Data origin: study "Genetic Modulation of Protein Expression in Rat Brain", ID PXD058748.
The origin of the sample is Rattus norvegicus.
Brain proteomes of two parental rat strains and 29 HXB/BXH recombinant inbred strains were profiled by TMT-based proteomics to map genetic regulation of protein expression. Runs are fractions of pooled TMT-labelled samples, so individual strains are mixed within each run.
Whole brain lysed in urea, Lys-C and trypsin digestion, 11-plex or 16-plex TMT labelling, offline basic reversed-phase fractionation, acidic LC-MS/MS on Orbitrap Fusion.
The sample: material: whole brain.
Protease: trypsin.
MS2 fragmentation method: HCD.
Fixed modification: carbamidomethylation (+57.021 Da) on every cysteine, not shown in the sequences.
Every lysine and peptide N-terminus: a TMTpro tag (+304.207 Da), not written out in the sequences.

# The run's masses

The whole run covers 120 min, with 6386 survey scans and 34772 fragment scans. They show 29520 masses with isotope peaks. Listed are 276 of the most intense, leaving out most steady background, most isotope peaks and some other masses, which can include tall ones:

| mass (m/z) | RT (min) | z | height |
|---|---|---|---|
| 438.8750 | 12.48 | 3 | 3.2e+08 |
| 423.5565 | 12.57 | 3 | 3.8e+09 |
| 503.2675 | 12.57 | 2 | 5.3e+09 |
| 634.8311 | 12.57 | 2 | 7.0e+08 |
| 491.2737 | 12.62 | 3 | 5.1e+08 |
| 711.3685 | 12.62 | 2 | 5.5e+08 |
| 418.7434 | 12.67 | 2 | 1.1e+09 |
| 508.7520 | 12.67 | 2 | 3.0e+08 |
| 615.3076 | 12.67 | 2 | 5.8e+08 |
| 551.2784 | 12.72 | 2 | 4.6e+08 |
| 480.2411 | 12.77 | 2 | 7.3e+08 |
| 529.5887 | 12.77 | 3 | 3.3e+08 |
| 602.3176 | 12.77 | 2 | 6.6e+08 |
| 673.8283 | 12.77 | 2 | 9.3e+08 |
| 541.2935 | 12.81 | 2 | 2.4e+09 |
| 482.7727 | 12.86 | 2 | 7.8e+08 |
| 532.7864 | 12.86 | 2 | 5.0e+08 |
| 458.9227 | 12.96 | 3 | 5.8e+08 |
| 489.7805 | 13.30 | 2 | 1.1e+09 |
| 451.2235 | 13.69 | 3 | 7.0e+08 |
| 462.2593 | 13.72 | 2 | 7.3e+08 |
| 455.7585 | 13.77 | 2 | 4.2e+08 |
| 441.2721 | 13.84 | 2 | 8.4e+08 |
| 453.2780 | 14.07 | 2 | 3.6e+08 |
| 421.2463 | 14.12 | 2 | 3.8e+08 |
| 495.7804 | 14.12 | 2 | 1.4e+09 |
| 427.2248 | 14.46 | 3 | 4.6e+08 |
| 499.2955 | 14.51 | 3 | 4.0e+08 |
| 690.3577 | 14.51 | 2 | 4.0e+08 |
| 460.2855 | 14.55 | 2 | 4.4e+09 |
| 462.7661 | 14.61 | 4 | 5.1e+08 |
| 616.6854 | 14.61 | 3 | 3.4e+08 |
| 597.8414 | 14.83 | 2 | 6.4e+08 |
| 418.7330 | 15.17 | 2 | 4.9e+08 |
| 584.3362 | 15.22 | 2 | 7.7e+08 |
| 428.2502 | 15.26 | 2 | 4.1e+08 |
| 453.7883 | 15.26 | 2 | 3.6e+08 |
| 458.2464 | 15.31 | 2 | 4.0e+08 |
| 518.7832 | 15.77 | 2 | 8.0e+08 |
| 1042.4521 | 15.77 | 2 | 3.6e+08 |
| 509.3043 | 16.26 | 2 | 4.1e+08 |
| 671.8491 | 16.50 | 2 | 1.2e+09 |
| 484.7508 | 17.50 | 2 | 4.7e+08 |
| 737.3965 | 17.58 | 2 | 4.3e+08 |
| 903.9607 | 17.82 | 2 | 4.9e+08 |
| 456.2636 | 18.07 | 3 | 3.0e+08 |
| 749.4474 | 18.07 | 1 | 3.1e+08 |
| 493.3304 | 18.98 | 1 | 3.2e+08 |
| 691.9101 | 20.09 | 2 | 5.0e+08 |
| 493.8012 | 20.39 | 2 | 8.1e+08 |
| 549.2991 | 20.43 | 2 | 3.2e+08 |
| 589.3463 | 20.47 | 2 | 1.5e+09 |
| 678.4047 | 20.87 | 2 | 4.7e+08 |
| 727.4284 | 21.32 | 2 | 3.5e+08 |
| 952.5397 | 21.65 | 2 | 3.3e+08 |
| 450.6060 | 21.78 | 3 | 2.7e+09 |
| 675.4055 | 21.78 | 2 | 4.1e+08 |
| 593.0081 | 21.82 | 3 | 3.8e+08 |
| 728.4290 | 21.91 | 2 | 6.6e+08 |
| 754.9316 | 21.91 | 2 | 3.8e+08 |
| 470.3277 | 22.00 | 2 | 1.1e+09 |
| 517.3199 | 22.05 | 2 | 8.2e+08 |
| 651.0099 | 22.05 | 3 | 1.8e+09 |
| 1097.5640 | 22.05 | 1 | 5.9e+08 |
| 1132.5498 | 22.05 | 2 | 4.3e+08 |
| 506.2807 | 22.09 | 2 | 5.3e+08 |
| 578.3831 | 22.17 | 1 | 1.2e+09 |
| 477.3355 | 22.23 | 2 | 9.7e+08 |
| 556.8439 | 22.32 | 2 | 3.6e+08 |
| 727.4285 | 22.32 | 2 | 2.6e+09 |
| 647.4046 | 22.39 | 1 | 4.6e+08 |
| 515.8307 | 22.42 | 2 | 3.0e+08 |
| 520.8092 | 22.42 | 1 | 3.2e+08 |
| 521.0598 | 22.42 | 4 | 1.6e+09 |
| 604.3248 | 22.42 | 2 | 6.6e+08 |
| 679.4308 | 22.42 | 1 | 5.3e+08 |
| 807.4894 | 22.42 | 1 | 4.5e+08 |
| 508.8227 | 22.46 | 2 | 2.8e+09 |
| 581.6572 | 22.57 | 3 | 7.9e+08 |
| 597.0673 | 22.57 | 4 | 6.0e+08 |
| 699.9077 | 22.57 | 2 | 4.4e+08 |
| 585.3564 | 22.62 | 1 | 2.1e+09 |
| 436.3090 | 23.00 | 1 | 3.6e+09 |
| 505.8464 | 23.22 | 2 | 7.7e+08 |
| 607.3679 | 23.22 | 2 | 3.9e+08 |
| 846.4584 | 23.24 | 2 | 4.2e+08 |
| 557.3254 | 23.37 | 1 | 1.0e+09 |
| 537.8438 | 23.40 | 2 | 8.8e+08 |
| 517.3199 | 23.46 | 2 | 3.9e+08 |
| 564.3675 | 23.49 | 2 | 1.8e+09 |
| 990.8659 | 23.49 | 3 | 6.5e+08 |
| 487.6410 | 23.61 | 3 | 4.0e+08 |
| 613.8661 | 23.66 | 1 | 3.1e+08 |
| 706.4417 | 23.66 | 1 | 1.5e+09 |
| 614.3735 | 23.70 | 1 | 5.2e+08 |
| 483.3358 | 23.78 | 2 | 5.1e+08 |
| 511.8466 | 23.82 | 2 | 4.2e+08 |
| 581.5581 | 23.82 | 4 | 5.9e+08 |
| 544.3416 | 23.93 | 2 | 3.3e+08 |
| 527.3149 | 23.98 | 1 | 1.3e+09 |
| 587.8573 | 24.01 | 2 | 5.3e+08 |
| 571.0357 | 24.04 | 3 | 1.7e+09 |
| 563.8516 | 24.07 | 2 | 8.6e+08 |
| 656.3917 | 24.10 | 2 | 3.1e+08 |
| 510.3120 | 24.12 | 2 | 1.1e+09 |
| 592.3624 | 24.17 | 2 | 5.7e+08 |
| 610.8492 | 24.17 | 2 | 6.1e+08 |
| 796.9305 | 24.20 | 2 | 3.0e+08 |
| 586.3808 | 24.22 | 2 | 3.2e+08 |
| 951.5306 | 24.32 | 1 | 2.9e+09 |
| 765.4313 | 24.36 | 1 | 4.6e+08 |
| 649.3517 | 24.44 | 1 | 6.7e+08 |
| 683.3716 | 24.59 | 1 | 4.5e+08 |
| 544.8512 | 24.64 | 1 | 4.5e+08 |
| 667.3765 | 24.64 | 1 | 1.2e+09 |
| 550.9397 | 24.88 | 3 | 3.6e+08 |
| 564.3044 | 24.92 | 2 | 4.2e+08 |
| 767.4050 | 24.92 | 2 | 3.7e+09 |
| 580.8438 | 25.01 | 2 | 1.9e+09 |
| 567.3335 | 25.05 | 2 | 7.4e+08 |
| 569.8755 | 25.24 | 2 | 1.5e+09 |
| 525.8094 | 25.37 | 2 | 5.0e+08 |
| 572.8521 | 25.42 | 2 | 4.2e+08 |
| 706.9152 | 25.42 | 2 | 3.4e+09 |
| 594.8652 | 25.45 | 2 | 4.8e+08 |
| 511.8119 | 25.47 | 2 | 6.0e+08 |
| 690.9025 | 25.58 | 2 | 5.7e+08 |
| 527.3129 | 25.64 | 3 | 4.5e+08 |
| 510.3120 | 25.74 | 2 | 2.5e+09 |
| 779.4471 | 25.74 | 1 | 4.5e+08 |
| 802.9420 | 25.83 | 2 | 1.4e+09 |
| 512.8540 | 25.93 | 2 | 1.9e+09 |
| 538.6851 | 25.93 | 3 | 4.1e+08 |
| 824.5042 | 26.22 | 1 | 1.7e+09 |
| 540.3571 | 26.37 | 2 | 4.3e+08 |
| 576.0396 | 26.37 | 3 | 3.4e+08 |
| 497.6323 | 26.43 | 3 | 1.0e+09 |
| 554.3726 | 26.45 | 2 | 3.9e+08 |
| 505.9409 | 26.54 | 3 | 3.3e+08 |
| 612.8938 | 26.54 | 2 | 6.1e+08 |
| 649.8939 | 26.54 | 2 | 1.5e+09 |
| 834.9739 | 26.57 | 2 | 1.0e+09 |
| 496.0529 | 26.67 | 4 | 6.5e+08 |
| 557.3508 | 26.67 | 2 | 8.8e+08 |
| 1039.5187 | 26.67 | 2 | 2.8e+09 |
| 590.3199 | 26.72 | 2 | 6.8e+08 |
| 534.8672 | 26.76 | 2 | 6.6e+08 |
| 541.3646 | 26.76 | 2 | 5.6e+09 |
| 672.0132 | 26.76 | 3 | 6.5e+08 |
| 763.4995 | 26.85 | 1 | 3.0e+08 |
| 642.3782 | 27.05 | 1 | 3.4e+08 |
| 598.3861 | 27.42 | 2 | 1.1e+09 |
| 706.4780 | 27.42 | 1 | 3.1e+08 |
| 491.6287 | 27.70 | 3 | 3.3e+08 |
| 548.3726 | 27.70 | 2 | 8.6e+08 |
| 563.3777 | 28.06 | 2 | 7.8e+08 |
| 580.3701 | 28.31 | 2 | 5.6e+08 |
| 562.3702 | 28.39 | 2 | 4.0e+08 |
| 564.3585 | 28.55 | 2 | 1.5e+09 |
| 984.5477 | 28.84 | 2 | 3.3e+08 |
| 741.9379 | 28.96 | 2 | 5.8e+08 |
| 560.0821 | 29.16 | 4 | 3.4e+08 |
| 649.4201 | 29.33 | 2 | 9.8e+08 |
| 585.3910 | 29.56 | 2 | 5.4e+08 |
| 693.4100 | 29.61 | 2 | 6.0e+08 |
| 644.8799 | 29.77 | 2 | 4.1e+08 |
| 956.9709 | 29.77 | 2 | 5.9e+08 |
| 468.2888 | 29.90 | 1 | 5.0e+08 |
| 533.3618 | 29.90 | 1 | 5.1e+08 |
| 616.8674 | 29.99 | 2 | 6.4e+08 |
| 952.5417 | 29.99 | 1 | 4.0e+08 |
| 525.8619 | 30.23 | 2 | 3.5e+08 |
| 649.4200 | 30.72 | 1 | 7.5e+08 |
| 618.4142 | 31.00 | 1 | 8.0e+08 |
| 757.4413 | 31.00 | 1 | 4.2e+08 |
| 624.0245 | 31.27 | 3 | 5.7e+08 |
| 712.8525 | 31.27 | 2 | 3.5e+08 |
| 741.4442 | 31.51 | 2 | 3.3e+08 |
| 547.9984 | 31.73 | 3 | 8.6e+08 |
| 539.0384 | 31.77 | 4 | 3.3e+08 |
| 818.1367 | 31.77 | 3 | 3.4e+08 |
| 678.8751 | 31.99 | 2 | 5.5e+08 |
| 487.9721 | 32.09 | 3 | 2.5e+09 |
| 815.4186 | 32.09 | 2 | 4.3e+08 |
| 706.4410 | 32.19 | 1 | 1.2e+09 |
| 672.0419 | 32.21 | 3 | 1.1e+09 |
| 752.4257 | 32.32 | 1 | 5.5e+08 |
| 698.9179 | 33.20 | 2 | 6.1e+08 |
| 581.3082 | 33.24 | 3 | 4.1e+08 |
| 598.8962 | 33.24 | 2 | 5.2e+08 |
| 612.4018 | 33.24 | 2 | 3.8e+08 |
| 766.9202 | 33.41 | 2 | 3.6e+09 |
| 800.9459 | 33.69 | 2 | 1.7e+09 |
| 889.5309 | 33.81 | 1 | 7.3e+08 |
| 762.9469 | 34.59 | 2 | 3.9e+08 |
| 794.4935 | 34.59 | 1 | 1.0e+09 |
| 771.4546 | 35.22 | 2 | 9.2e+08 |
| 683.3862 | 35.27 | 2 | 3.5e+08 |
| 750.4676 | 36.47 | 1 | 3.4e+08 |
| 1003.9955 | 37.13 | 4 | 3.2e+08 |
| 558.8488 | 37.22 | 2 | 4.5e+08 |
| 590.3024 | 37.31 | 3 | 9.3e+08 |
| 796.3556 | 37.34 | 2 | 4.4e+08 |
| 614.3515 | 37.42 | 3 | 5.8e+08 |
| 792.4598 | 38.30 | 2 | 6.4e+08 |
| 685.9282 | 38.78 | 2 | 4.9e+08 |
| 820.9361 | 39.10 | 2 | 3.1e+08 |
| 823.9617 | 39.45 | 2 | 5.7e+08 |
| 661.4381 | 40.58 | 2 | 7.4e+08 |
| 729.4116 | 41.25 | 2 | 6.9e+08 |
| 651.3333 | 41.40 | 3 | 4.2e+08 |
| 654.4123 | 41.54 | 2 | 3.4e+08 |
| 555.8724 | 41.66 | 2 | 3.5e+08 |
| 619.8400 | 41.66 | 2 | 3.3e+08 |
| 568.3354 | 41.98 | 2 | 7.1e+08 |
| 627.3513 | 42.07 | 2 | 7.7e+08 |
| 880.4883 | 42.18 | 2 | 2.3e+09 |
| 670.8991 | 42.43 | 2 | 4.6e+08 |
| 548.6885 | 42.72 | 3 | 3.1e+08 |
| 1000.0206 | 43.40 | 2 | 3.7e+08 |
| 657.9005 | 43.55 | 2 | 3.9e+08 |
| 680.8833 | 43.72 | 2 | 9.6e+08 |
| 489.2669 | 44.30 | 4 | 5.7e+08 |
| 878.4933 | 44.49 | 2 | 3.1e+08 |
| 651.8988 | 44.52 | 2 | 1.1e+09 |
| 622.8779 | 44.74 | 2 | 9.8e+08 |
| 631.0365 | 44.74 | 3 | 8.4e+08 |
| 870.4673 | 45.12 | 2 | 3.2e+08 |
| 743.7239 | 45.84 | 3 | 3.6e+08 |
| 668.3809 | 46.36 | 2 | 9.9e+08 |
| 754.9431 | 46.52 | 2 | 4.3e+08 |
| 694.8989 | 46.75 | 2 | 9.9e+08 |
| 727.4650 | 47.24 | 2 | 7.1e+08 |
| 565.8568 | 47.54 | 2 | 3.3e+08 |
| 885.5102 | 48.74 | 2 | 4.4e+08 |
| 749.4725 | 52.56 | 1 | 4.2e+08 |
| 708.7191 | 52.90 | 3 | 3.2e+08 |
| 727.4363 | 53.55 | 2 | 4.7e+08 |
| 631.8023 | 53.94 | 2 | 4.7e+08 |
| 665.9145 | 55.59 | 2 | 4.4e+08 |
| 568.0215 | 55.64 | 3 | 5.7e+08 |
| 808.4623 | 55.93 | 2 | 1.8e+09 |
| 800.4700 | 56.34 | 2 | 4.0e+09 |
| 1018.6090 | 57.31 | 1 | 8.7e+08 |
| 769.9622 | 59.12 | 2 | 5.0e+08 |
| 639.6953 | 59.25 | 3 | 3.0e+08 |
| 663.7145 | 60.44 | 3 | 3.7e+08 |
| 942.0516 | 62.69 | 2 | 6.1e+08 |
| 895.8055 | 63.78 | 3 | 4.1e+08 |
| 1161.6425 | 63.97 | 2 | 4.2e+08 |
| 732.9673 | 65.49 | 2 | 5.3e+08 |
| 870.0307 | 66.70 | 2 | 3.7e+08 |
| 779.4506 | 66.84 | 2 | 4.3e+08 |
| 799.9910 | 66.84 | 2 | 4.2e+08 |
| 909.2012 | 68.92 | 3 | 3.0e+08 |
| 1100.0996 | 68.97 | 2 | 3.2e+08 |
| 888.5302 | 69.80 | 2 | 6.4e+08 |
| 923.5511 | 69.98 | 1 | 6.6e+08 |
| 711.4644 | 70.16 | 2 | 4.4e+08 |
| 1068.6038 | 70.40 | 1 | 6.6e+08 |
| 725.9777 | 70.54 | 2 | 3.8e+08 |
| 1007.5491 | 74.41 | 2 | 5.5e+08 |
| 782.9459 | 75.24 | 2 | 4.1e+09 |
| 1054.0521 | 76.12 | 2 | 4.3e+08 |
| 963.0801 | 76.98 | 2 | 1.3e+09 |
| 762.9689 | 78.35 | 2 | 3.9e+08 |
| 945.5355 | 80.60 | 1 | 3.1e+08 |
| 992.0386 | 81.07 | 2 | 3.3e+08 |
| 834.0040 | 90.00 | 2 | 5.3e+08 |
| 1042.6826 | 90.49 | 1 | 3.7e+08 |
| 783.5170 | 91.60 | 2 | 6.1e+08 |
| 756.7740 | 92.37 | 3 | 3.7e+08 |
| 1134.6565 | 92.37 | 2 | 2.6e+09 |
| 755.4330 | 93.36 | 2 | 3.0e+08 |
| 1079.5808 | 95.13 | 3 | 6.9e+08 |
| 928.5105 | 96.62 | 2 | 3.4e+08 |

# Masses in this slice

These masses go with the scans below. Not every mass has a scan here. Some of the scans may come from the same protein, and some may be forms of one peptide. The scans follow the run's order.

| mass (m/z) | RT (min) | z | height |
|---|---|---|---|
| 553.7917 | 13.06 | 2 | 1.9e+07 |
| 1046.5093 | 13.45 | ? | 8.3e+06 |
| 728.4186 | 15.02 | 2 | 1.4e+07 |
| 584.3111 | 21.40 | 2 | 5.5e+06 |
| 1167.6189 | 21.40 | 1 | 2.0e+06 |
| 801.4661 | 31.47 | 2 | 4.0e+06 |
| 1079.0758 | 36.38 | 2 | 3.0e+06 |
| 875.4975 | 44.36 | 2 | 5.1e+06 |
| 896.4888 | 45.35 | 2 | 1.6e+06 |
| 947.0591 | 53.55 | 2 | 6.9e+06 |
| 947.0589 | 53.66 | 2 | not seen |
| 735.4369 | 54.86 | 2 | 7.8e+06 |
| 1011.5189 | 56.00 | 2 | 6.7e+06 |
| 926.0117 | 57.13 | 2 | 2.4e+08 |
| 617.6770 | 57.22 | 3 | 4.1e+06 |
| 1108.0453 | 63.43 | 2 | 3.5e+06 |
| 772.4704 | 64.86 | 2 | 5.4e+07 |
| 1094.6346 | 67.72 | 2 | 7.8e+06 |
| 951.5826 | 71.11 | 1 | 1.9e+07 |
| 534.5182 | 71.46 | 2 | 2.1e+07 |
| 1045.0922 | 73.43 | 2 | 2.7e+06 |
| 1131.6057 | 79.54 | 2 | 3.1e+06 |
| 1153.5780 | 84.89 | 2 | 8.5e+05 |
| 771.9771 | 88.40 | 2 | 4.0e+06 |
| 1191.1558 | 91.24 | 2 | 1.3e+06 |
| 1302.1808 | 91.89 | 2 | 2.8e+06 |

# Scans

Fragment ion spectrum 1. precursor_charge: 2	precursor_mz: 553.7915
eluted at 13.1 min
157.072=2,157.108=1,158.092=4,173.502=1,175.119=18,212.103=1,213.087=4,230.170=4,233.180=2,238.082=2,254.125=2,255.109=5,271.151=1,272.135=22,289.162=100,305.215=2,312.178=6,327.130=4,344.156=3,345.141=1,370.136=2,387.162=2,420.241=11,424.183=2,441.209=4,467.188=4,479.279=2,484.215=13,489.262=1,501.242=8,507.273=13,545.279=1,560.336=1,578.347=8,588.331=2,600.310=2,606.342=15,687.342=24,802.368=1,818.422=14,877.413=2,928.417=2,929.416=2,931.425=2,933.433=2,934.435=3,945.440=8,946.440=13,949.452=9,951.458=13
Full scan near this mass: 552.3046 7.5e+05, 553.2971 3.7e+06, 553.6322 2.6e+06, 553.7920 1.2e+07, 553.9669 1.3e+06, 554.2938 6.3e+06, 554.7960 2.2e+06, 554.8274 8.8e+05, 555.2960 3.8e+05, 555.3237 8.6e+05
Best hit: DSVPDNR (confidence 0.98)
From: RNA transcription, translation and transport factor protein (Rtraf, A0A8I6GBA2)
Annotation:
175.119	y1
289.162	y2
501.242	y4
600.310	y5
687.342	y6
420.241	b1
507.273	b2
606.342	b3
818.422	b5
157.108	y1-H2O
158.092	y1-NH3
271.151	y2-H2O
272.135	y2-NH3
387.162	y3-NH3
484.215	y4-NH3
489.262	b2-H2O
588.331	b3-H2O
479.279	a2
578.347	a3
545.279	p-NH3^2+
213.087	PD internal
327.130	PDN internal
305.215	cleaved tag

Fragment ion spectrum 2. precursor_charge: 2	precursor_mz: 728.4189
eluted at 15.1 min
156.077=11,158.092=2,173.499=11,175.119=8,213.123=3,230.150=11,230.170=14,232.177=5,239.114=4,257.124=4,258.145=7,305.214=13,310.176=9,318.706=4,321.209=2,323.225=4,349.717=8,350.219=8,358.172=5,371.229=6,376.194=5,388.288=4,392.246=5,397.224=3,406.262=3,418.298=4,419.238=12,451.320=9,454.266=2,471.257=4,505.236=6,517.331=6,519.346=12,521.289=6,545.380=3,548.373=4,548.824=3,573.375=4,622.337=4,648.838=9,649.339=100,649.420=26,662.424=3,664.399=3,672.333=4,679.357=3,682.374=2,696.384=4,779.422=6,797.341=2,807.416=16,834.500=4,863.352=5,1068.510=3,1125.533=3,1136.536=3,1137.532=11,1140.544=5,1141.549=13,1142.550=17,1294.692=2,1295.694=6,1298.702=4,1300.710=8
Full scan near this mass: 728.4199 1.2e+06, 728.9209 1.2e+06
Best hit: SETGQPTK (confidence 0.90)
From: Serine/threonine-protein kinase WNK1 (Wnk1, Q9JIH7)
Annotation:
451.320	y1
649.420	y3
834.500	y5
392.246	b1
521.289	b2
622.337	b3
679.357	b4
807.416	b5
779.422	a5
305.214	cleaved tag

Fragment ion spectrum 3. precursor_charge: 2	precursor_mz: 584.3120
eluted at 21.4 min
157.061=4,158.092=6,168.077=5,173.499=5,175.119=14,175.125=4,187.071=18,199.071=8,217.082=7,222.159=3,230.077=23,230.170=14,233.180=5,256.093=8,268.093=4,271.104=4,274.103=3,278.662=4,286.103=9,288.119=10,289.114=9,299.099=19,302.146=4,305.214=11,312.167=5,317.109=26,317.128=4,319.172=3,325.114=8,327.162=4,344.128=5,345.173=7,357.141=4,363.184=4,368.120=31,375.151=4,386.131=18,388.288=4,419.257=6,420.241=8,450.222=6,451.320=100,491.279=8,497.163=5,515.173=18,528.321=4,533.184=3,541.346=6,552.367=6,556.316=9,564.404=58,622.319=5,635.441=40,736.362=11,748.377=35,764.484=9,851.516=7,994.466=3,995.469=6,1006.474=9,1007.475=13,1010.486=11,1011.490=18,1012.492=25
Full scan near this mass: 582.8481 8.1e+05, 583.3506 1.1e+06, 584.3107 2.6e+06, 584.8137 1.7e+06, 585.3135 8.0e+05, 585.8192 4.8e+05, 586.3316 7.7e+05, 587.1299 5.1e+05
Best hit: DAMNLSGR (confidence 0.90)
From: Serine/threonine-protein kinase WNK1 (Wnk1, Q9JIH7)
Annotation:
175.119	y1
319.172	y3
748.377	y7
420.241	b1
491.279	b2
622.319	b3
736.362	b4
158.092	y1-NH3
302.146	y3-NH3
305.214	cleaved tag

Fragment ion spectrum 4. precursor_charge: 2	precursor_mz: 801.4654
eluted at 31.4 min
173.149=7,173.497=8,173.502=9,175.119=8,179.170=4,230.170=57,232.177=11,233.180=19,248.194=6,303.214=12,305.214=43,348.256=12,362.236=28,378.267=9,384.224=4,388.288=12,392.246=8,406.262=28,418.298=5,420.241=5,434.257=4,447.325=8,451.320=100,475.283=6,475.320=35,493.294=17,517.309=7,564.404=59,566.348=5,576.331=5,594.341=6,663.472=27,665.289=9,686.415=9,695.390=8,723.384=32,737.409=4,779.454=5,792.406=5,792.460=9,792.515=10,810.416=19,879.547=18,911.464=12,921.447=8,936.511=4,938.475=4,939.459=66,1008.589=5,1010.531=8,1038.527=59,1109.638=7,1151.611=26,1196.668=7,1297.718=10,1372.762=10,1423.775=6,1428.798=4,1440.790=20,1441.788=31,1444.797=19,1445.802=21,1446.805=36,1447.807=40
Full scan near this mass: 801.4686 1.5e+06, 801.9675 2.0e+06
Best hit: TSTESEVLK (confidence 0.99)
From: C-1-tetrahydrofolate synthase, cytoplasmic (Mthfd1, P27653)
Annotation:
451.320	y1
564.404	y2
663.472	y3
792.515	y4
879.547	y5
1008.589	y6
1109.638	y7
1196.668	y8
406.262	b1
493.294	b2
594.341	b3
723.384	b4
810.416	b5
939.459	b6
1038.527	b7
1151.611	b8
475.283	b2-H2O
576.331	b3-H2O
792.406	b5-H2O
921.447	b6-H2O
378.267	a1
566.348	a3
695.390	a4
911.464	a6
1010.531	a7
792.460	p-H2O^2+
305.214	cleaved tag

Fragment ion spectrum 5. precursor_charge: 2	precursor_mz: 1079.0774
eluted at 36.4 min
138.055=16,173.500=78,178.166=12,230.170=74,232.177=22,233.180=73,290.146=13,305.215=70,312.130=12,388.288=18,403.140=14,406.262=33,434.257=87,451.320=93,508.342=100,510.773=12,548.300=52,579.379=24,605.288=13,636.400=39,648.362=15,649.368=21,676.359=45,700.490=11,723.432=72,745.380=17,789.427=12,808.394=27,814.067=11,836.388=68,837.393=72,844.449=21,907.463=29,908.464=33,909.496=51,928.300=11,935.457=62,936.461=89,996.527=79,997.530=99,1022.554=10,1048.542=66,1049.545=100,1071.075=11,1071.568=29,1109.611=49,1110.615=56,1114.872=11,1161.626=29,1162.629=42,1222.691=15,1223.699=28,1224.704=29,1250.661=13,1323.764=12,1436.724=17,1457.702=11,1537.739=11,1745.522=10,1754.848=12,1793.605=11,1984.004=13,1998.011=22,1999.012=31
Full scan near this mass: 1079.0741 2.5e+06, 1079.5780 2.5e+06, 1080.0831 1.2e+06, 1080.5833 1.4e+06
Best hit: ENQCVIISGESGAGK (confidence 0.99)
From: Unconventional myosin-Ie (Myo1e, Q63356)
Annotation:
451.320	y1
508.342	y2
579.379	y3
636.400	y4
723.432	y5
909.496	y7
996.527	y8
1109.611	y9
1222.691	y10
434.257	b1
548.300	b2
676.359	b3
836.388	b4
935.457	b5
1048.542	b6
1161.626	b7
406.262	a1
648.362	a3
808.394	a4
907.463	a5
403.140	NQC internal
305.215	cleaved tag
837.393	b4 isotope
997.530	y8 isotope
1110.615	y9 isotope

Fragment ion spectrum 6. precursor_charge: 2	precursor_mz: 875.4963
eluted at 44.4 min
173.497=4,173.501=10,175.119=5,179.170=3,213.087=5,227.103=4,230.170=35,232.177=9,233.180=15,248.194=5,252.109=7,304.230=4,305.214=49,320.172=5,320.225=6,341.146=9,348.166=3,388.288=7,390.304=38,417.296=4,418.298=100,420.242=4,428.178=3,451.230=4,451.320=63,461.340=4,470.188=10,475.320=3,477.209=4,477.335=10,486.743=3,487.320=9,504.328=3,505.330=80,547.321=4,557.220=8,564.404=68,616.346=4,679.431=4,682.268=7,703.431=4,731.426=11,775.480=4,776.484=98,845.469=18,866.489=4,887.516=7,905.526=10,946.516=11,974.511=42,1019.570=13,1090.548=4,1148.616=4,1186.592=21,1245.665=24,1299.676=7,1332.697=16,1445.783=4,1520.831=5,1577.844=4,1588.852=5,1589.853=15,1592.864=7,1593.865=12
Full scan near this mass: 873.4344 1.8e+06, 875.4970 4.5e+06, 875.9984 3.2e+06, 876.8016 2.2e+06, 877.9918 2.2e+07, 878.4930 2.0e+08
Best hit: LSPENEPDLK (confidence 0.99)
From: Ubiquitin-protein ligase E3C (Ube3c, D3ZHB7)
Annotation:
451.320	y1
564.404	y2
679.431	y3
776.484	y4
905.526	y5
1019.570	y6
1148.616	y7
1245.665	y8
1332.697	y9
418.298	b1
505.330	b2
731.426	b4
845.469	b5
974.511	b6
1186.592	b8
1299.676	b9
887.516	y5-H2O
487.320	b2-H2O
390.304	a1
477.335	a2
703.431	a4
946.516	a6
866.489	p-H2O^2+
213.087	PD internal
227.103	PE internal
341.146	PEN internal
428.178	SPEN internal
470.188	PENE internal
682.268	PENEPD internal
305.214	cleaved tag

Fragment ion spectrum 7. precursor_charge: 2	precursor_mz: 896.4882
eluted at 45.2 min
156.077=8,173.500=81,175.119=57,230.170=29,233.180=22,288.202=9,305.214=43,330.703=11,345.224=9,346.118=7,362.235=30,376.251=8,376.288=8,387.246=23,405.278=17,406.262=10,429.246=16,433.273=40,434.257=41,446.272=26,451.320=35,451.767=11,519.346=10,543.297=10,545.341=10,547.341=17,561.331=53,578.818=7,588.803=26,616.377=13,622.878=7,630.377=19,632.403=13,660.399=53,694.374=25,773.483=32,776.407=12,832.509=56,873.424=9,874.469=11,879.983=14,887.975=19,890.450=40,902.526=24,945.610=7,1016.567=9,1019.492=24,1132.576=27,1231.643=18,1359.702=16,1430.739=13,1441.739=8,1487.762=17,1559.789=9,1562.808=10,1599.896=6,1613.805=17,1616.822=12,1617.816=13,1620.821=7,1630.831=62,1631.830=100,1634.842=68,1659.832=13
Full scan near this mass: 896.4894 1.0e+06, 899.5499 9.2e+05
Best hit: GAQVIENCAVTGIR (confidence 0.99)
From: Sarcosine dehydrogenase, mitochondrial (Sardh, Q64380)
Annotation:
175.119	y1
288.202	y2
345.224	y3
446.272	y4
545.341	y5
616.377	y6
776.407	y7
890.450	y8
1019.492	y9
1132.576	y10
1231.643	y11
1359.702	y12
1430.739	y13
362.235	b1
433.273	b2
561.331	b3
660.399	b4
773.483	b5
902.526	b6
1016.567	b7
429.246	y4-NH3
873.424	y8-NH3
405.278	a2
632.403	a4
887.975	p-NH3^2+
346.118	NCA internal
305.214	cleaved tag

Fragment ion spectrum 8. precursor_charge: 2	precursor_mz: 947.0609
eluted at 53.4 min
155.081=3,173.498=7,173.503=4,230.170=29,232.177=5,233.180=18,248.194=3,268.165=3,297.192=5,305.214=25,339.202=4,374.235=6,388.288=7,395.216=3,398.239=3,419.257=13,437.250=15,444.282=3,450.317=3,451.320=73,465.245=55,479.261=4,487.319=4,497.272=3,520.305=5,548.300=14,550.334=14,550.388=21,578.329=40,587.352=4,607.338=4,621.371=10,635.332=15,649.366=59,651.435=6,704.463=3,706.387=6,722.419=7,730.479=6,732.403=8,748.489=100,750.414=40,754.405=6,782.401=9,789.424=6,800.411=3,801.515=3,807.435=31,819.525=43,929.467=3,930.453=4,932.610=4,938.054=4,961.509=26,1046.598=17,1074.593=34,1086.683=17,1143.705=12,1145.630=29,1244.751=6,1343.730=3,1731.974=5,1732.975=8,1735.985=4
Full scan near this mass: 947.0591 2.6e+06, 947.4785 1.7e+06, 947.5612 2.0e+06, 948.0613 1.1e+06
Best hit: CLATGPGIAPTVK (confidence 0.99)
From: Filamin B (Flnb, A0A0G2JXT8)
Annotation:
451.320	y1
550.388	y2
651.435	y3
748.489	y4
819.525	y5
932.610	y6
1086.683	y8
1143.705	y9
1244.751	y10
465.245	b1
578.329	b2
649.366	b3
750.414	b4
807.435	b5
961.509	b7
1074.593	b8
1145.630	b9
1343.730	b11
730.479	y4-H2O
801.515	y5-H2O
732.403	b4-H2O
789.424	b5-H2O
437.250	a1
550.334	a2
621.371	a3
722.419	a4
1046.598	a8
938.054	p-H2O^2+
155.081	GP internal
268.165	PGI internal
339.202	PGIA internal
305.214	cleaved tag

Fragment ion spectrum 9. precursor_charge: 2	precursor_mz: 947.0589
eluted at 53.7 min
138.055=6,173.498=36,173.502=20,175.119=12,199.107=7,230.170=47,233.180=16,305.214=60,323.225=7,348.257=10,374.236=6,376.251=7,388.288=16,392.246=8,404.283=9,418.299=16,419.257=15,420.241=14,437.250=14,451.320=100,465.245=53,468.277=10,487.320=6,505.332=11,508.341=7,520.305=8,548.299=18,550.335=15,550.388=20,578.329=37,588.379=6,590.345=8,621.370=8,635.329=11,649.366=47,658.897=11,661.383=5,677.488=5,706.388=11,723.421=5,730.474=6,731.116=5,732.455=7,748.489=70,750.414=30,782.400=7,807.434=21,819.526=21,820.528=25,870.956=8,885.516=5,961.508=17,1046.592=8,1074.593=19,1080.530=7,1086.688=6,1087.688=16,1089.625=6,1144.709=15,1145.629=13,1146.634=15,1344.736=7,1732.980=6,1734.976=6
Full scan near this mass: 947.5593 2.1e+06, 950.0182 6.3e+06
The same precursor as scan 8 and at about the same time. Shared peaks include that scan's b7, b8, b9, y1, y2, y4, y5 and y8.
Best hit: CLATGPGIAPTVK (confidence 0.99)
From: Filamin B (Flnb, A0A0G2JXT8)
Annotation:
451.320	y1
550.388	y2
748.489	y4
819.526	y5
1086.688	y8
465.245	b1
578.329	b2
649.366	b3
750.414	b4
807.434	b5
961.508	b7
1074.593	b8
1145.629	b9
730.474	y4-H2O
437.250	a1
550.335	a2
621.370	a3
1046.592	a8
199.107	PT internal
305.214	cleaved tag
1146.634	b9 isotope

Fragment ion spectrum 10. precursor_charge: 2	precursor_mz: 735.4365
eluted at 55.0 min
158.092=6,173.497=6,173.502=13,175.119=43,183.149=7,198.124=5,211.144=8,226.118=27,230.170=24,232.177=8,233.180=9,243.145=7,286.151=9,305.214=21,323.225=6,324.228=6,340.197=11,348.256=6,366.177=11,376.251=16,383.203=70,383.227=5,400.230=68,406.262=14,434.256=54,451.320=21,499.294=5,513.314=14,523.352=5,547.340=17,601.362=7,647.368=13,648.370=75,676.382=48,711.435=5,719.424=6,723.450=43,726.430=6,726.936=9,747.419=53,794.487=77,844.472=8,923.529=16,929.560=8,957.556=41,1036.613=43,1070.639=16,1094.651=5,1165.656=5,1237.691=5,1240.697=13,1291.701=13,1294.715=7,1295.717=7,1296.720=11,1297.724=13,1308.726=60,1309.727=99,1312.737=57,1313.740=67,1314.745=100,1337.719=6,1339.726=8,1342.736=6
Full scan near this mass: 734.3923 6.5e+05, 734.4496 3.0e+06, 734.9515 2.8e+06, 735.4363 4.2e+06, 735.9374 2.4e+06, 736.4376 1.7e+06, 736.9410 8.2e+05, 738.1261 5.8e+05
Best hit: ELEAPLIPQR (confidence 0.99)
From: Adhesion G protein-coupled receptor L2 (Adgrl2, O88923)
Annotation:
175.119	y1
400.230	y3
513.314	y4
723.450	y6
794.487	y7
923.529	y8
1036.613	y9
434.256	b1
547.340	b2
676.382	b3
747.419	b4
844.472	b5
957.556	b6
1070.639	b7
158.092	y1-NH3
286.151	y2-NH3
383.203	y3-NH3
406.262	a1
719.424	a4
929.560	a6
726.430	p-H2O^2+
183.149	PL-CO internal
198.124	PQ-CO internal
211.144	PL internal
226.118	PQ internal
324.228	PLI internal
305.214	cleaved tag
726.936	p-H2O^2+ isotope

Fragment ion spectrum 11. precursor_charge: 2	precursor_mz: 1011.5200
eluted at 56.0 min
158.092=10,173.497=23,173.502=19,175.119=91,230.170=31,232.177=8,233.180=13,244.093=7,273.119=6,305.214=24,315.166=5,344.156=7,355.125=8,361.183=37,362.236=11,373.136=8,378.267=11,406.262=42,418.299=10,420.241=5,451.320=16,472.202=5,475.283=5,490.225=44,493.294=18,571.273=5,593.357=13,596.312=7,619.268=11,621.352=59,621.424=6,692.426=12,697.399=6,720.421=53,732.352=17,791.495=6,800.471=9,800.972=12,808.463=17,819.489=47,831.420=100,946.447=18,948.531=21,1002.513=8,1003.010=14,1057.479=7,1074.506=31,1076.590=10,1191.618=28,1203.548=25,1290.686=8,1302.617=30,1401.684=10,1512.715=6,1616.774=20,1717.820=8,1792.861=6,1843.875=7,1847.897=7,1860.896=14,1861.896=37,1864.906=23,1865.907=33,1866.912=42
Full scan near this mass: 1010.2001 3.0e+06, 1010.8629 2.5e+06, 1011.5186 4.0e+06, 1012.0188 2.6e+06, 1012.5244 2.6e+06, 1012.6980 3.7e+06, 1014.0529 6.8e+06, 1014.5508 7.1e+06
Best hit: TSQVVEQDVLEEADR (confidence 0.99)
From: Zinc fingers and homeoboxes protein 2 (Zhx2, Q80VX4)
Annotation:
175.119	y1
361.183	y3
490.225	y4
619.268	y5
732.352	y6
831.420	y7
946.447	y8
1074.506	y9
1203.548	y10
1302.617	y11
1401.684	y12
1616.774	y14
406.262	b1
493.294	b2
621.352	b3
720.421	b4
819.489	b5
948.531	b6
1076.590	b7
1191.618	b8
1290.686	b9
158.092	y1-NH3
273.119	y2-NH3
344.156	y3-NH3
1057.479	y9-NH3
1512.715	y13-NH3
475.283	b2-H2O
378.267	a1
593.357	a3
692.426	a4
791.495	a5
1002.513	p-H2O^2+
1003.010	p-NH3^2+
244.093	QD internal
315.166	SQV internal
355.125	EQD-H2O internal
373.136	EQD internal
472.202	VEQD internal
305.214	cleaved tag

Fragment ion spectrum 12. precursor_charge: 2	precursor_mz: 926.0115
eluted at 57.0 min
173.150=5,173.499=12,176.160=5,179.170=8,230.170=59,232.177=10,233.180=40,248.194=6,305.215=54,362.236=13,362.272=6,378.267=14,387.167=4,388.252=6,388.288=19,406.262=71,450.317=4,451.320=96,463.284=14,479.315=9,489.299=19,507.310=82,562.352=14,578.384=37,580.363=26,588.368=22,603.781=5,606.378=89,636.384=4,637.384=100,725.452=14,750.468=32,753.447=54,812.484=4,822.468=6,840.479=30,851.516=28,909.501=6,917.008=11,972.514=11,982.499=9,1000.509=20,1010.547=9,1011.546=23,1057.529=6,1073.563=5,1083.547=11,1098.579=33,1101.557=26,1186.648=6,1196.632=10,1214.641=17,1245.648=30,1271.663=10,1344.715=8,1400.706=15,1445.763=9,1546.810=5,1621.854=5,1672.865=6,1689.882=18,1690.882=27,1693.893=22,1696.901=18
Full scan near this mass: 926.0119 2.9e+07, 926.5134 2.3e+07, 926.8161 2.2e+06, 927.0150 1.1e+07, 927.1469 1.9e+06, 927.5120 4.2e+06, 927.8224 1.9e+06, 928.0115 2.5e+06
Best hit: TTVFSCTLGEK (confidence 0.99)
From: Fatty acid-binding protein 5 (Fabp5, P55053)
Annotation:
451.320	y1
580.363	y2
637.384	y3
750.468	y4
851.516	y5
1011.546	y6
1098.579	y7
1245.648	y8
1344.715	y9
1445.763	y10
406.262	b1
507.310	b2
606.378	b3
753.447	b4
840.479	b5
1000.509	b6
1101.557	b7
1214.641	b8
1271.663	b9
1400.706	b10
562.352	y2-H2O
489.299	b2-H2O
588.368	b3-H2O
822.468	b5-H2O
982.499	b6-H2O
1083.547	b7-H2O
1196.632	b8-H2O
378.267	a1
479.315	a2
578.384	a3
725.452	a4
812.484	a5
972.514	a6
1073.563	a7
1186.648	a8
917.008	p-H2O^2+
305.215	cleaved tag

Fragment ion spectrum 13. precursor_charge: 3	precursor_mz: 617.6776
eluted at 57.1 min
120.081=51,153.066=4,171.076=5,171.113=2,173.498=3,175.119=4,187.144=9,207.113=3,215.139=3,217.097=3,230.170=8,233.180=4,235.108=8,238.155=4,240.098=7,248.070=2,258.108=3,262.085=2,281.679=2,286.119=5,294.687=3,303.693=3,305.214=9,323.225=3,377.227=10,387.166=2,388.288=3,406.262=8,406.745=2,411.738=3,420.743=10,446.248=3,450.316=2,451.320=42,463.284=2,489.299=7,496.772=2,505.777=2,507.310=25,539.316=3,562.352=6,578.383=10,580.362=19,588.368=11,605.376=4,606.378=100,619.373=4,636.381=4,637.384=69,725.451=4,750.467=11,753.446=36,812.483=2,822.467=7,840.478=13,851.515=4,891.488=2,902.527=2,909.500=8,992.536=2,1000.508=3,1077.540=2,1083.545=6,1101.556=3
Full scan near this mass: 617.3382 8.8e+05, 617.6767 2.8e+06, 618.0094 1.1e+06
The same neutral mass as scan 12, at another charge and at about the same time. The peaks in common include scan 12's b5, b6, b7, y1, y2, y3, y4 and y5.
Best hit: TTVFSCTLGEK (confidence 0.99)
From: Fatty acid-binding protein 5 (Fabp5, P55053)
Annotation:
451.320	y1
580.362	y2
637.384	y3
750.467	y4
851.515	y5
406.262	b1
507.310	b2
606.378	b3
753.446	b4
840.478	b5
1000.508	b6
1101.556	b7
562.352	y2-H2O
281.679	y2-H2O^2+
619.373	y3-H2O
489.299	b2-H2O
588.368	b3-H2O
822.467	b5-H2O
1083.545	b7-H2O
578.383	a3
725.451	a4
812.483	a5
171.113	LG internal
187.144	TL-CO internal
207.113	FS-CO internal
215.139	TL internal
217.097	FS-H2O internal
235.108	FS internal
248.070	SC internal
262.085	CT internal
120.081	imm F
305.214	cleaved tag

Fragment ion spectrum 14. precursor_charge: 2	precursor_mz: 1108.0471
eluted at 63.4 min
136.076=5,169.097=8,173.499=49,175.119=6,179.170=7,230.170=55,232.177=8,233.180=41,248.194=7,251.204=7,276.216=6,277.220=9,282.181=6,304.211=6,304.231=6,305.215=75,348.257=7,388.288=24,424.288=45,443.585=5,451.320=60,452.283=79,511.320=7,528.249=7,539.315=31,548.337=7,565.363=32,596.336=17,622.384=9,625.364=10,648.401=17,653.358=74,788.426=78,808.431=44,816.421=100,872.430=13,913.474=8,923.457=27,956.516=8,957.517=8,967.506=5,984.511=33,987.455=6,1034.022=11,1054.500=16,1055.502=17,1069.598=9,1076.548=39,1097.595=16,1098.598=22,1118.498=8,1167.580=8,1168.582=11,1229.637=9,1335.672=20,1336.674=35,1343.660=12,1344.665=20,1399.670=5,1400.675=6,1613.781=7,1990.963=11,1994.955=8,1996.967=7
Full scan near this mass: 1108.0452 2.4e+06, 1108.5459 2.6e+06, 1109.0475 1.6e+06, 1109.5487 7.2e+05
Best hit: FSGGYPALMDCM[Oxidation]NK (confidence 0.99)
From: Nipsnap homolog 1 (Nipsnap1, A0A8I6ALY8)
Annotation:
451.320	y1
565.363	y2
872.430	y4
987.455	y5
1118.498	y6
1399.670	y9
452.283	b1
539.315	b2
596.336	b3
653.358	b4
816.421	b5
913.474	b6
984.511	b7
1097.595	b8
1343.660	b10
548.337	y2-NH3
648.401	y3-CH4SO
808.431	y4-CH4SO
923.457	y5-CH4SO
1054.500	y6-CH4SO
1167.580	y7-CH4SO
1335.672	y9-CH4SO
424.288	a1
511.320	a2
625.364	a4
788.426	a5
956.516	a7
1069.598	a8
169.097	PA internal
282.181	PAL internal
528.249	PALMD internal
136.076	imm Y
305.215	cleaved tag
957.517	a7 isotope
1055.502	y6-CH4SO isotope
1098.598	b8 isotope
1168.582	y7-CH4SO isotope
1400.675	y9 isotope

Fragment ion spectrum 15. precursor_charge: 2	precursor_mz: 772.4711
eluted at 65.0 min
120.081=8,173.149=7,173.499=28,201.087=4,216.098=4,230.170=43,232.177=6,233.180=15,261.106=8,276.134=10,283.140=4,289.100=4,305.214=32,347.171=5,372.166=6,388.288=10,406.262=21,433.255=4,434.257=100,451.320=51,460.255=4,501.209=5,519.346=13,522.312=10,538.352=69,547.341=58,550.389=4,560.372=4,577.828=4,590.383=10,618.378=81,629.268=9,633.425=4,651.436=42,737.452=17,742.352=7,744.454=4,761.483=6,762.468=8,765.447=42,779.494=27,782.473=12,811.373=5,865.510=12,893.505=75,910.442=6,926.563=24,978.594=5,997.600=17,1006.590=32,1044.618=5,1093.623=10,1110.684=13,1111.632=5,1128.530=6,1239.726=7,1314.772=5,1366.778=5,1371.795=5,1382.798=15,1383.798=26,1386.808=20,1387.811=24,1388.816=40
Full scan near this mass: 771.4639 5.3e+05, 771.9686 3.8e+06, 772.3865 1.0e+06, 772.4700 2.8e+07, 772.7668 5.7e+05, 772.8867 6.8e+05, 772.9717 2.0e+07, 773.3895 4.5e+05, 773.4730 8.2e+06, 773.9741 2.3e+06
Best hit: ELAFQISK (confidence 0.50); alternatively ELAFQLSK (confidence 0.50)
From: ATP-dependent RNA helicase DDX39A (Ddx39a, Q5U216) (or a close relative)
Annotation (top candidate):
451.320	y1
538.352	y2
651.436	y3
779.494	y4
926.563	y5
997.600	y6
1110.684	y7
434.257	b1
547.341	b2
618.378	b3
765.447	b4
893.505	b5
1006.590	b6
1093.623	b7
633.425	y3-H2O
761.483	y4-H2O
762.468	y4-NH3
406.262	a1
519.346	a2
590.383	a3
737.452	a4
865.510	a5
978.594	a6
276.134	FQ internal
347.171	AFQ internal
460.255	LAFQ internal
120.081	imm F
305.214	cleaved tag

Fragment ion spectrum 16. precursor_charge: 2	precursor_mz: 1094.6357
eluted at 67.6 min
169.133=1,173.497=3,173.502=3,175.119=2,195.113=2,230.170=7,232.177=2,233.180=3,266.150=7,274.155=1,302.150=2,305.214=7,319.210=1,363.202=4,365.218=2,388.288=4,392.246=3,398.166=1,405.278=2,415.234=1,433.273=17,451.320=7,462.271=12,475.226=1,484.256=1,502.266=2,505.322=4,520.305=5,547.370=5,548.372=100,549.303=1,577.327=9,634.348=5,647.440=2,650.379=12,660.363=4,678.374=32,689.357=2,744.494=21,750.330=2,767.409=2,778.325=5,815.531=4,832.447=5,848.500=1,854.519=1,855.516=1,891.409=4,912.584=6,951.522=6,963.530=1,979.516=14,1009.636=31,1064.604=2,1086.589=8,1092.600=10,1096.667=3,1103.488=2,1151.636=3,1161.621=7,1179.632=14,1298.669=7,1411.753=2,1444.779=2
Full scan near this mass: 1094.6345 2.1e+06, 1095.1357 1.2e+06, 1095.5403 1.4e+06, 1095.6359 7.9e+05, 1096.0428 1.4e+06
Best hit: QSGTPGFLSPPAPVPK (confidence 0.99)
From: Serine/threonine-protein kinase WNK1 (Wnk1, Q9JIH7)
Annotation:
451.320	y1
548.372	y2
647.440	y3
744.494	y4
815.531	y5
912.584	y6
1009.636	y7
1096.667	y8
433.273	b1
520.305	b2
577.327	b3
678.374	b4
832.447	b6
979.516	b7
1092.600	b8
1179.632	b9
1444.779	b12
660.363	b4-H2O
1161.621	b9-H2O
405.278	a1
650.379	a4
951.522	a7
1064.604	a8
1151.636	a9
195.113	PP internal
266.150	PPA internal
302.150	PGF internal
363.202	PPAP internal
365.218	PAPV internal
415.234	PGFL internal
462.271	PPAPV internal
502.266	PGFLS internal
305.214	cleaved tag

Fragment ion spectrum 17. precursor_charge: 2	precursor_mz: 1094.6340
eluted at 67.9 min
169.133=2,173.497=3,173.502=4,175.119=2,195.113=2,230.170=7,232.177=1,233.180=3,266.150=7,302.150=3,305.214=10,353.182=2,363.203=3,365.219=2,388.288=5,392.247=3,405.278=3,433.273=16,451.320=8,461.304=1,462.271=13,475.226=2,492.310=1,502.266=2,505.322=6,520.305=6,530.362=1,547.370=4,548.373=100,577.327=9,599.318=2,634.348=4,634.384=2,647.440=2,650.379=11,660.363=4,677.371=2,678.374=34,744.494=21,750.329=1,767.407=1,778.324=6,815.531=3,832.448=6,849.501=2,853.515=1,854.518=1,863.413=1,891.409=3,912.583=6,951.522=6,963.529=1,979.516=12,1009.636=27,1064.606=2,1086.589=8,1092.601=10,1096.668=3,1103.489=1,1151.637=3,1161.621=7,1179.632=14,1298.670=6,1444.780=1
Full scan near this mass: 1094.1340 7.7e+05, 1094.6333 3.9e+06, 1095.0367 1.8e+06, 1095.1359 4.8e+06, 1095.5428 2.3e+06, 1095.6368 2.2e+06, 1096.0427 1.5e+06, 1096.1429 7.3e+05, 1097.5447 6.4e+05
Same precursor as scan 16 and at about the same time. Recurring here: scan 16's y1, y2, y3, y4, y5, y6, y7 and y8.
Best hit: QSGTPGFLSPPAPVPK (confidence 0.99)
From: Serine/threonine-protein kinase WNK1 (Wnk1, Q9JIH7)
Annotation:
451.320	y1
548.373	y2
647.440	y3
744.494	y4
815.531	y5
912.583	y6
1009.636	y7
1096.668	y8
433.273	b1
520.305	b2
577.327	b3
678.374	b4
832.448	b6
979.516	b7
1092.601	b8
1179.632	b9
1444.780	b12
530.362	y2-H2O
660.363	b4-H2O
1161.621	b9-H2O
405.278	a1
492.310	a2
650.379	a4
951.522	a7
1064.606	a8
1151.637	a9
195.113	PP internal
266.150	PPA internal
302.150	PGF internal
353.182	SPPA internal
363.203	PPAP internal
365.219	PAPV internal
462.271	PPAPV internal
502.266	PGFLS internal
599.318	PGFLSP internal
305.214	cleaved tag

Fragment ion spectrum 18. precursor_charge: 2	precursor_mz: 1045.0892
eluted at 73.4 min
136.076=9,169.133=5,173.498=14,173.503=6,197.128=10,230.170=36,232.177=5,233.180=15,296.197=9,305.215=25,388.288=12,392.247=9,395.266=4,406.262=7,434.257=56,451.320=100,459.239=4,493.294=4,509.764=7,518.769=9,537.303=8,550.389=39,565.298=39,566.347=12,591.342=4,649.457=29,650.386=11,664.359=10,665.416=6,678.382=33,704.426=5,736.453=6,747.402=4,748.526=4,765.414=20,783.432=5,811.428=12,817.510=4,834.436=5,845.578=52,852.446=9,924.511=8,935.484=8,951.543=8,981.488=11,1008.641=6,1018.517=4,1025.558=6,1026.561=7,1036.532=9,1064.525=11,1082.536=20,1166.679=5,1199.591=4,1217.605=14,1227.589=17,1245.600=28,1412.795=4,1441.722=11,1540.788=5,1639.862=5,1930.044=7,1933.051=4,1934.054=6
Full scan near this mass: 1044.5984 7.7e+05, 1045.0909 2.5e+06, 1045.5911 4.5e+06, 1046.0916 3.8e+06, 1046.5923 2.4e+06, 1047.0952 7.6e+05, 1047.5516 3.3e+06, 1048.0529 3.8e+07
Best hit: STGNFLTLSQAVDK (confidence 0.99)
From: Leucine--tRNA ligase, cytoplasmic (Lars1, Q5PPJ6)
Annotation:
451.320	y1
566.347	y2
665.416	y3
736.453	y4
951.543	y6
392.247	b1
493.294	b2
664.359	b4
811.428	b5
924.511	b6
1025.558	b7
783.432	a5
305.215	cleaved tag
1026.561	b7 isotope

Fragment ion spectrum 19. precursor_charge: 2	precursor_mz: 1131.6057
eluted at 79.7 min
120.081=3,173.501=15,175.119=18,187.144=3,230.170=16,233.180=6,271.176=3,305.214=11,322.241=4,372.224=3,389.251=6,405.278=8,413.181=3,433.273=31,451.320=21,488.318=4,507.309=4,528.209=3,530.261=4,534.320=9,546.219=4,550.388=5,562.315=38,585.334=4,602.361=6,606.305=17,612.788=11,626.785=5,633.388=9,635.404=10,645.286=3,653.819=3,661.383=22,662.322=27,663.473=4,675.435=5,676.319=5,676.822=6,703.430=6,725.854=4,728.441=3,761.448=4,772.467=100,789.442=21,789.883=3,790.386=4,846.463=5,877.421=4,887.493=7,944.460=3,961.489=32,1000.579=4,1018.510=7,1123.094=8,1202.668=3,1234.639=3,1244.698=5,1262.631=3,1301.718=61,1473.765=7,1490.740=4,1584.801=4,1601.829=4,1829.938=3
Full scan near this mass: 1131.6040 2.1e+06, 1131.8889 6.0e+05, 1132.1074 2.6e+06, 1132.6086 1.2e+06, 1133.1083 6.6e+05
Best hit: QEVQGDGPFLDGINVTIR (confidence 0.99)
From: Ubiquitin-protein ligase E3C (Ube3c, D3ZHB7)
Annotation:
175.119	y1
389.251	y3
488.318	y4
602.361	y5
772.467	y7
887.493	y8
1000.579	y9
1244.698	y11
1301.718	y12
1473.765	y14
1601.829	y15
1829.938	y17
433.273	b1
562.315	b2
661.383	b3
789.442	b4
846.463	b5
961.489	b6
1018.510	b7
1262.631	b9
1490.740	b11
271.176	y2-NH3
372.224	y3-NH3
585.334	y5-NH3
1584.801	y15-NH3
944.460	b6-NH3
405.278	a1
534.320	a2
633.388	a3
761.448	a4
1234.639	a9
1123.094	p-NH3^2+
530.261	PFLDG internal
120.081	imm F
305.214	cleaved tag

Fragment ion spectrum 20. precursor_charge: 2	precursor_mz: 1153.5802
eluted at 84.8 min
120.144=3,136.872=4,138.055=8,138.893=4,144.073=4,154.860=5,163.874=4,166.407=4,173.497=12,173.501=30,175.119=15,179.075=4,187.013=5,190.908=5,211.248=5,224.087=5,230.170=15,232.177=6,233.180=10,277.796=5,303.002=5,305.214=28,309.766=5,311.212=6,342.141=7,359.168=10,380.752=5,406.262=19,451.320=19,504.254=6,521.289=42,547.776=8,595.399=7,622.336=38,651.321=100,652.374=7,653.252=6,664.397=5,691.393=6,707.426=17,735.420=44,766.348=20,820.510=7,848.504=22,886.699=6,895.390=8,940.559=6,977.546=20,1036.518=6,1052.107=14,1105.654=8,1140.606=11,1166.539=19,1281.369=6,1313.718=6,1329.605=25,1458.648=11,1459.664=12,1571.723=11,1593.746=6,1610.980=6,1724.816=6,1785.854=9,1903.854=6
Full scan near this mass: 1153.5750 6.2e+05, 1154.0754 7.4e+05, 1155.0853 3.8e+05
Best hit: TDTLIEYASLEDFQNSR (confidence 0.99)
From: Adhesion G protein-coupled receptor L2 (Adgrl2, O88923)
Annotation:
175.119	y1
504.254	y4
651.321	y5
766.348	y6
895.390	y7
1166.539	y10
1329.605	y11
1458.648	y12
1571.723	y13
1785.854	y15
406.262	b1
521.289	b2
622.336	b3
735.420	b4
848.504	b5
977.546	b6
1140.606	b7
359.168	y3-NH3
707.426	a4
820.510	a5
305.214	cleaved tag
1459.664	y12 isotope

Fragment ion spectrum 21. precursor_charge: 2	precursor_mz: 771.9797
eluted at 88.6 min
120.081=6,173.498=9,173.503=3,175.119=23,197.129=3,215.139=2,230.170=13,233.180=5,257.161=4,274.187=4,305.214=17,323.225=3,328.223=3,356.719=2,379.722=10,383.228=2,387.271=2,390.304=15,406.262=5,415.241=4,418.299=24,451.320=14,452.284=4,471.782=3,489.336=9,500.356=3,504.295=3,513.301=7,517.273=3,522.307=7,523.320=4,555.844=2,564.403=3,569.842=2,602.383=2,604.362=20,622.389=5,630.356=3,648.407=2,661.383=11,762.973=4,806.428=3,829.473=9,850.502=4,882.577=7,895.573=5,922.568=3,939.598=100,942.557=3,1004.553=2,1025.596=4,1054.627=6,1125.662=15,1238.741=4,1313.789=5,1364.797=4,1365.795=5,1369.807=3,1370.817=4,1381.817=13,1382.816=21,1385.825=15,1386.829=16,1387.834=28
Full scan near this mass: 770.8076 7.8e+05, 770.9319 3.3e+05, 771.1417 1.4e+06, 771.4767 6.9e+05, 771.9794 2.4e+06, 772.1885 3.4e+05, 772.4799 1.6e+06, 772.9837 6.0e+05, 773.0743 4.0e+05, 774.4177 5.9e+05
Best hit: IADGPALTLLVR (confidence 0.99)
From: Ubiquitin-protein ligase E3C (Ube3c, D3ZHB7)
Annotation:
175.119	y1
274.187	y2
387.271	y3
500.356	y4
882.577	y8
939.598	y9
1054.627	y10
1125.662	y11
418.299	b1
489.336	b2
604.362	b3
661.383	b4
829.473	b6
942.557	b7
257.161	y2-NH3
922.568	y9-NH3
1025.596	b8-H2O
390.304	a1
762.973	p-H2O^2+
197.129	LT-H2O internal
215.139	LT internal
328.223	LTL internal
383.228	PALT internal
305.214	cleaved tag

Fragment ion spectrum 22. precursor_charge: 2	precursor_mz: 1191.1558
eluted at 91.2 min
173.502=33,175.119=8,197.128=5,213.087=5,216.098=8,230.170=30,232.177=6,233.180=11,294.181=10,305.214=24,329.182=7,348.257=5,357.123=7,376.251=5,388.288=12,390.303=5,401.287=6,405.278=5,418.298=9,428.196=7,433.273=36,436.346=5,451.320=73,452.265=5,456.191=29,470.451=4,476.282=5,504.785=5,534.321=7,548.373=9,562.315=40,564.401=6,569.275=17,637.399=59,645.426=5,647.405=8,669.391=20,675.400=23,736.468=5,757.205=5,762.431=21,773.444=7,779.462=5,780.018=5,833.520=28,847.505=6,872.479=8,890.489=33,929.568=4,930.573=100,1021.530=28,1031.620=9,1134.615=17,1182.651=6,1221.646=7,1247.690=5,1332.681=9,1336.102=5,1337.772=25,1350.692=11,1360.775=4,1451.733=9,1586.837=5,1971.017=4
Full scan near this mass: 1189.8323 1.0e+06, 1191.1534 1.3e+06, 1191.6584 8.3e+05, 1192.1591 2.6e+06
Best hit: QELSQMLSETPPVWK (confidence 0.99)
From: Calcium uptake protein 3, mitochondrial (Micu3, A0A8I6A2H6)
Annotation:
451.320	y1
637.399	y2
736.468	y3
833.520	y4
930.573	y5
1031.620	y6
1247.690	y8
1360.775	y9
433.273	b1
562.315	b2
675.400	b3
762.431	b4
890.489	b5
1021.530	b6
1134.615	b7
1221.646	b8
1350.692	b9
1451.733	b10
872.479	b5-H2O
1332.681	b9-H2O
405.278	a1
534.321	a2
647.405	a3
1182.651	p-NH3^2+
197.128	PV internal
216.098	SQ internal
294.181	PPV internal
329.182	LSQ internal
305.214	cleaved tag

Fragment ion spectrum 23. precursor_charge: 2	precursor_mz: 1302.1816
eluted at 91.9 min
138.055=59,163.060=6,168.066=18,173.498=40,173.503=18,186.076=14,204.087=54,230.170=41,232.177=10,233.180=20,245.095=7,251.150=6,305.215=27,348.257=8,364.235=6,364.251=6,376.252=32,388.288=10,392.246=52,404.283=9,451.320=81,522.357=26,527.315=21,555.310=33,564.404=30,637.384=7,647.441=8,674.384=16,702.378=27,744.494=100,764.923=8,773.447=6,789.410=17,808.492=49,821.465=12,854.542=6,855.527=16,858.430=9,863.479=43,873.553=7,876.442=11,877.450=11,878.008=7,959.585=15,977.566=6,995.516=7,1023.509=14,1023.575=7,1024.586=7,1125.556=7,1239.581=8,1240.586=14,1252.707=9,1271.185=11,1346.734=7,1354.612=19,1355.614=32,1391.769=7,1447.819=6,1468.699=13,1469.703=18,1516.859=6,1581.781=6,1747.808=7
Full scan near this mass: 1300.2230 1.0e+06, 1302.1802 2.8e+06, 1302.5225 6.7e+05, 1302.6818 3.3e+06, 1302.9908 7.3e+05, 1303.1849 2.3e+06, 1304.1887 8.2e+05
Best hit: SYFSSFTDDIISQPM[Oxidation]LK (confidence 0.99)
From: Mitochondrial import receptor subunit TOM70 (Tomm70, Q75Q39)
Annotation:
451.320	y1
564.404	y2
808.492	y4
1023.575	y6
392.246	b1
555.310	b2
702.378	b3
789.410	b4
876.442	b5
1023.509	b6
1239.581	b8
1354.612	b9
647.441	y3-CH4SO
744.494	y4-CH4SO
959.585	y6-CH4SO
1516.859	y11-CH4SO
858.430	b5-H2O
364.251	a1
527.315	a2
674.384	a3
995.516	a6
305.215	cleaved tag
877.450	b5 isotope
1024.586	y6 isotope
1355.614	b9 isotope

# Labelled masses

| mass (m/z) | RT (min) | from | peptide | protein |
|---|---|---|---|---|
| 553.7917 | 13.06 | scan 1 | DSVPDNR | Rtraf |
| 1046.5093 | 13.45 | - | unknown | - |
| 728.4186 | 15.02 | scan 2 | SETGQPTK | Wnk1 |
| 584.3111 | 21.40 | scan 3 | DAMNLSGR | Wnk1 |
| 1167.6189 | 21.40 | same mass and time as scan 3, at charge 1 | DAMNLSGR | Wnk1 |
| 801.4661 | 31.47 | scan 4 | TSTESEVLK | Mthfd1 |
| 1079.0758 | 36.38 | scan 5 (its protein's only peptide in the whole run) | ENQCVIISGESGAGK | Myo1e (rests on one peptide) |
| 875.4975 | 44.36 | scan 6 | LSPENEPDLK | Ube3c |
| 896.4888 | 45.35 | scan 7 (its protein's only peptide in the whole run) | GAQVIENCAVTGIR | Sardh (rests on one peptide) |
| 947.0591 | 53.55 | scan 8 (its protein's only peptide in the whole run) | CLATGPGIAPTVK | Flnb (rests on one peptide) |
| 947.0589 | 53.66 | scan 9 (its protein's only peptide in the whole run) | CLATGPGIAPTVK | Flnb (rests on one peptide) |
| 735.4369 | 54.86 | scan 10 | ELEAPLIPQR | Adgrl2 |
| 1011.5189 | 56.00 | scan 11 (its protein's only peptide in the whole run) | TSQVVEQDVLEEADR | Zhx2 (rests on one peptide) |
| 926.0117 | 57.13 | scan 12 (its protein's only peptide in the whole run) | TTVFSCTLGEK | Fabp5 (rests on one peptide) |
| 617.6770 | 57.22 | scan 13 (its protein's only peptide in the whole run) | TTVFSCTLGEK | Fabp5 (rests on one peptide) |
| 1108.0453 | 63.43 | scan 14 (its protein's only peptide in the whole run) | FSGGYPALMDCM[Oxidation]NK | Nipsnap1 (rests on one peptide) |
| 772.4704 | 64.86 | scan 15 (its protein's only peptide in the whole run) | ELAFQISK (I or L uncertain) | Ddx39a (or a close relative) (rests on one peptide) |
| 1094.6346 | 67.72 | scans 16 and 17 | QSGTPGFLSPPAPVPK | Wnk1 |
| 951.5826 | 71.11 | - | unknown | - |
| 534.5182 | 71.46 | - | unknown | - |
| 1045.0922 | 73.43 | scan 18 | STGNFLTLSQAVDK | Lars1 |
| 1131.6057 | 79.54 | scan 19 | QEVQGDGPFLDGINVTIR | Ube3c |
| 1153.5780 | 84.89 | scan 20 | TDTLIEYASLEDFQNSR | Adgrl2 |
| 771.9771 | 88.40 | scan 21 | IADGPALTLLVR | Ube3c |
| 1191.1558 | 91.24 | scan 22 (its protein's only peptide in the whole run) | QELSQMLSETPPVWK | Micu3 (rests on one peptide) |
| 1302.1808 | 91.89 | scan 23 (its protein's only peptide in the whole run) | SYFSSFTDDIISQPM[Oxidation]LK | Tomm70 (rests on one peptide) |

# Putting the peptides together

- Scans 2, 3, 16 and 17: 3 peptides of Serine/threonine-protein kinase WNK1 (Wnk1, Q9JIH7). These scans cover residues 9-24, 1680-1687 and 2004-2011 of its 2126 residues.
- Scans 6, 19 and 21: 3 peptides of Ubiquitin-protein ligase E3C (Ube3c, D3ZHB7). These scans cover residues 88-99, 711-728 and 740-749 of its 1083 residues.
- Scans 10 and 20: 2 peptides of Adhesion G protein-coupled receptor L2 (Adgrl2, O88923). These scans cover residues 184-200 and 1350-1359 of its 1487 residues.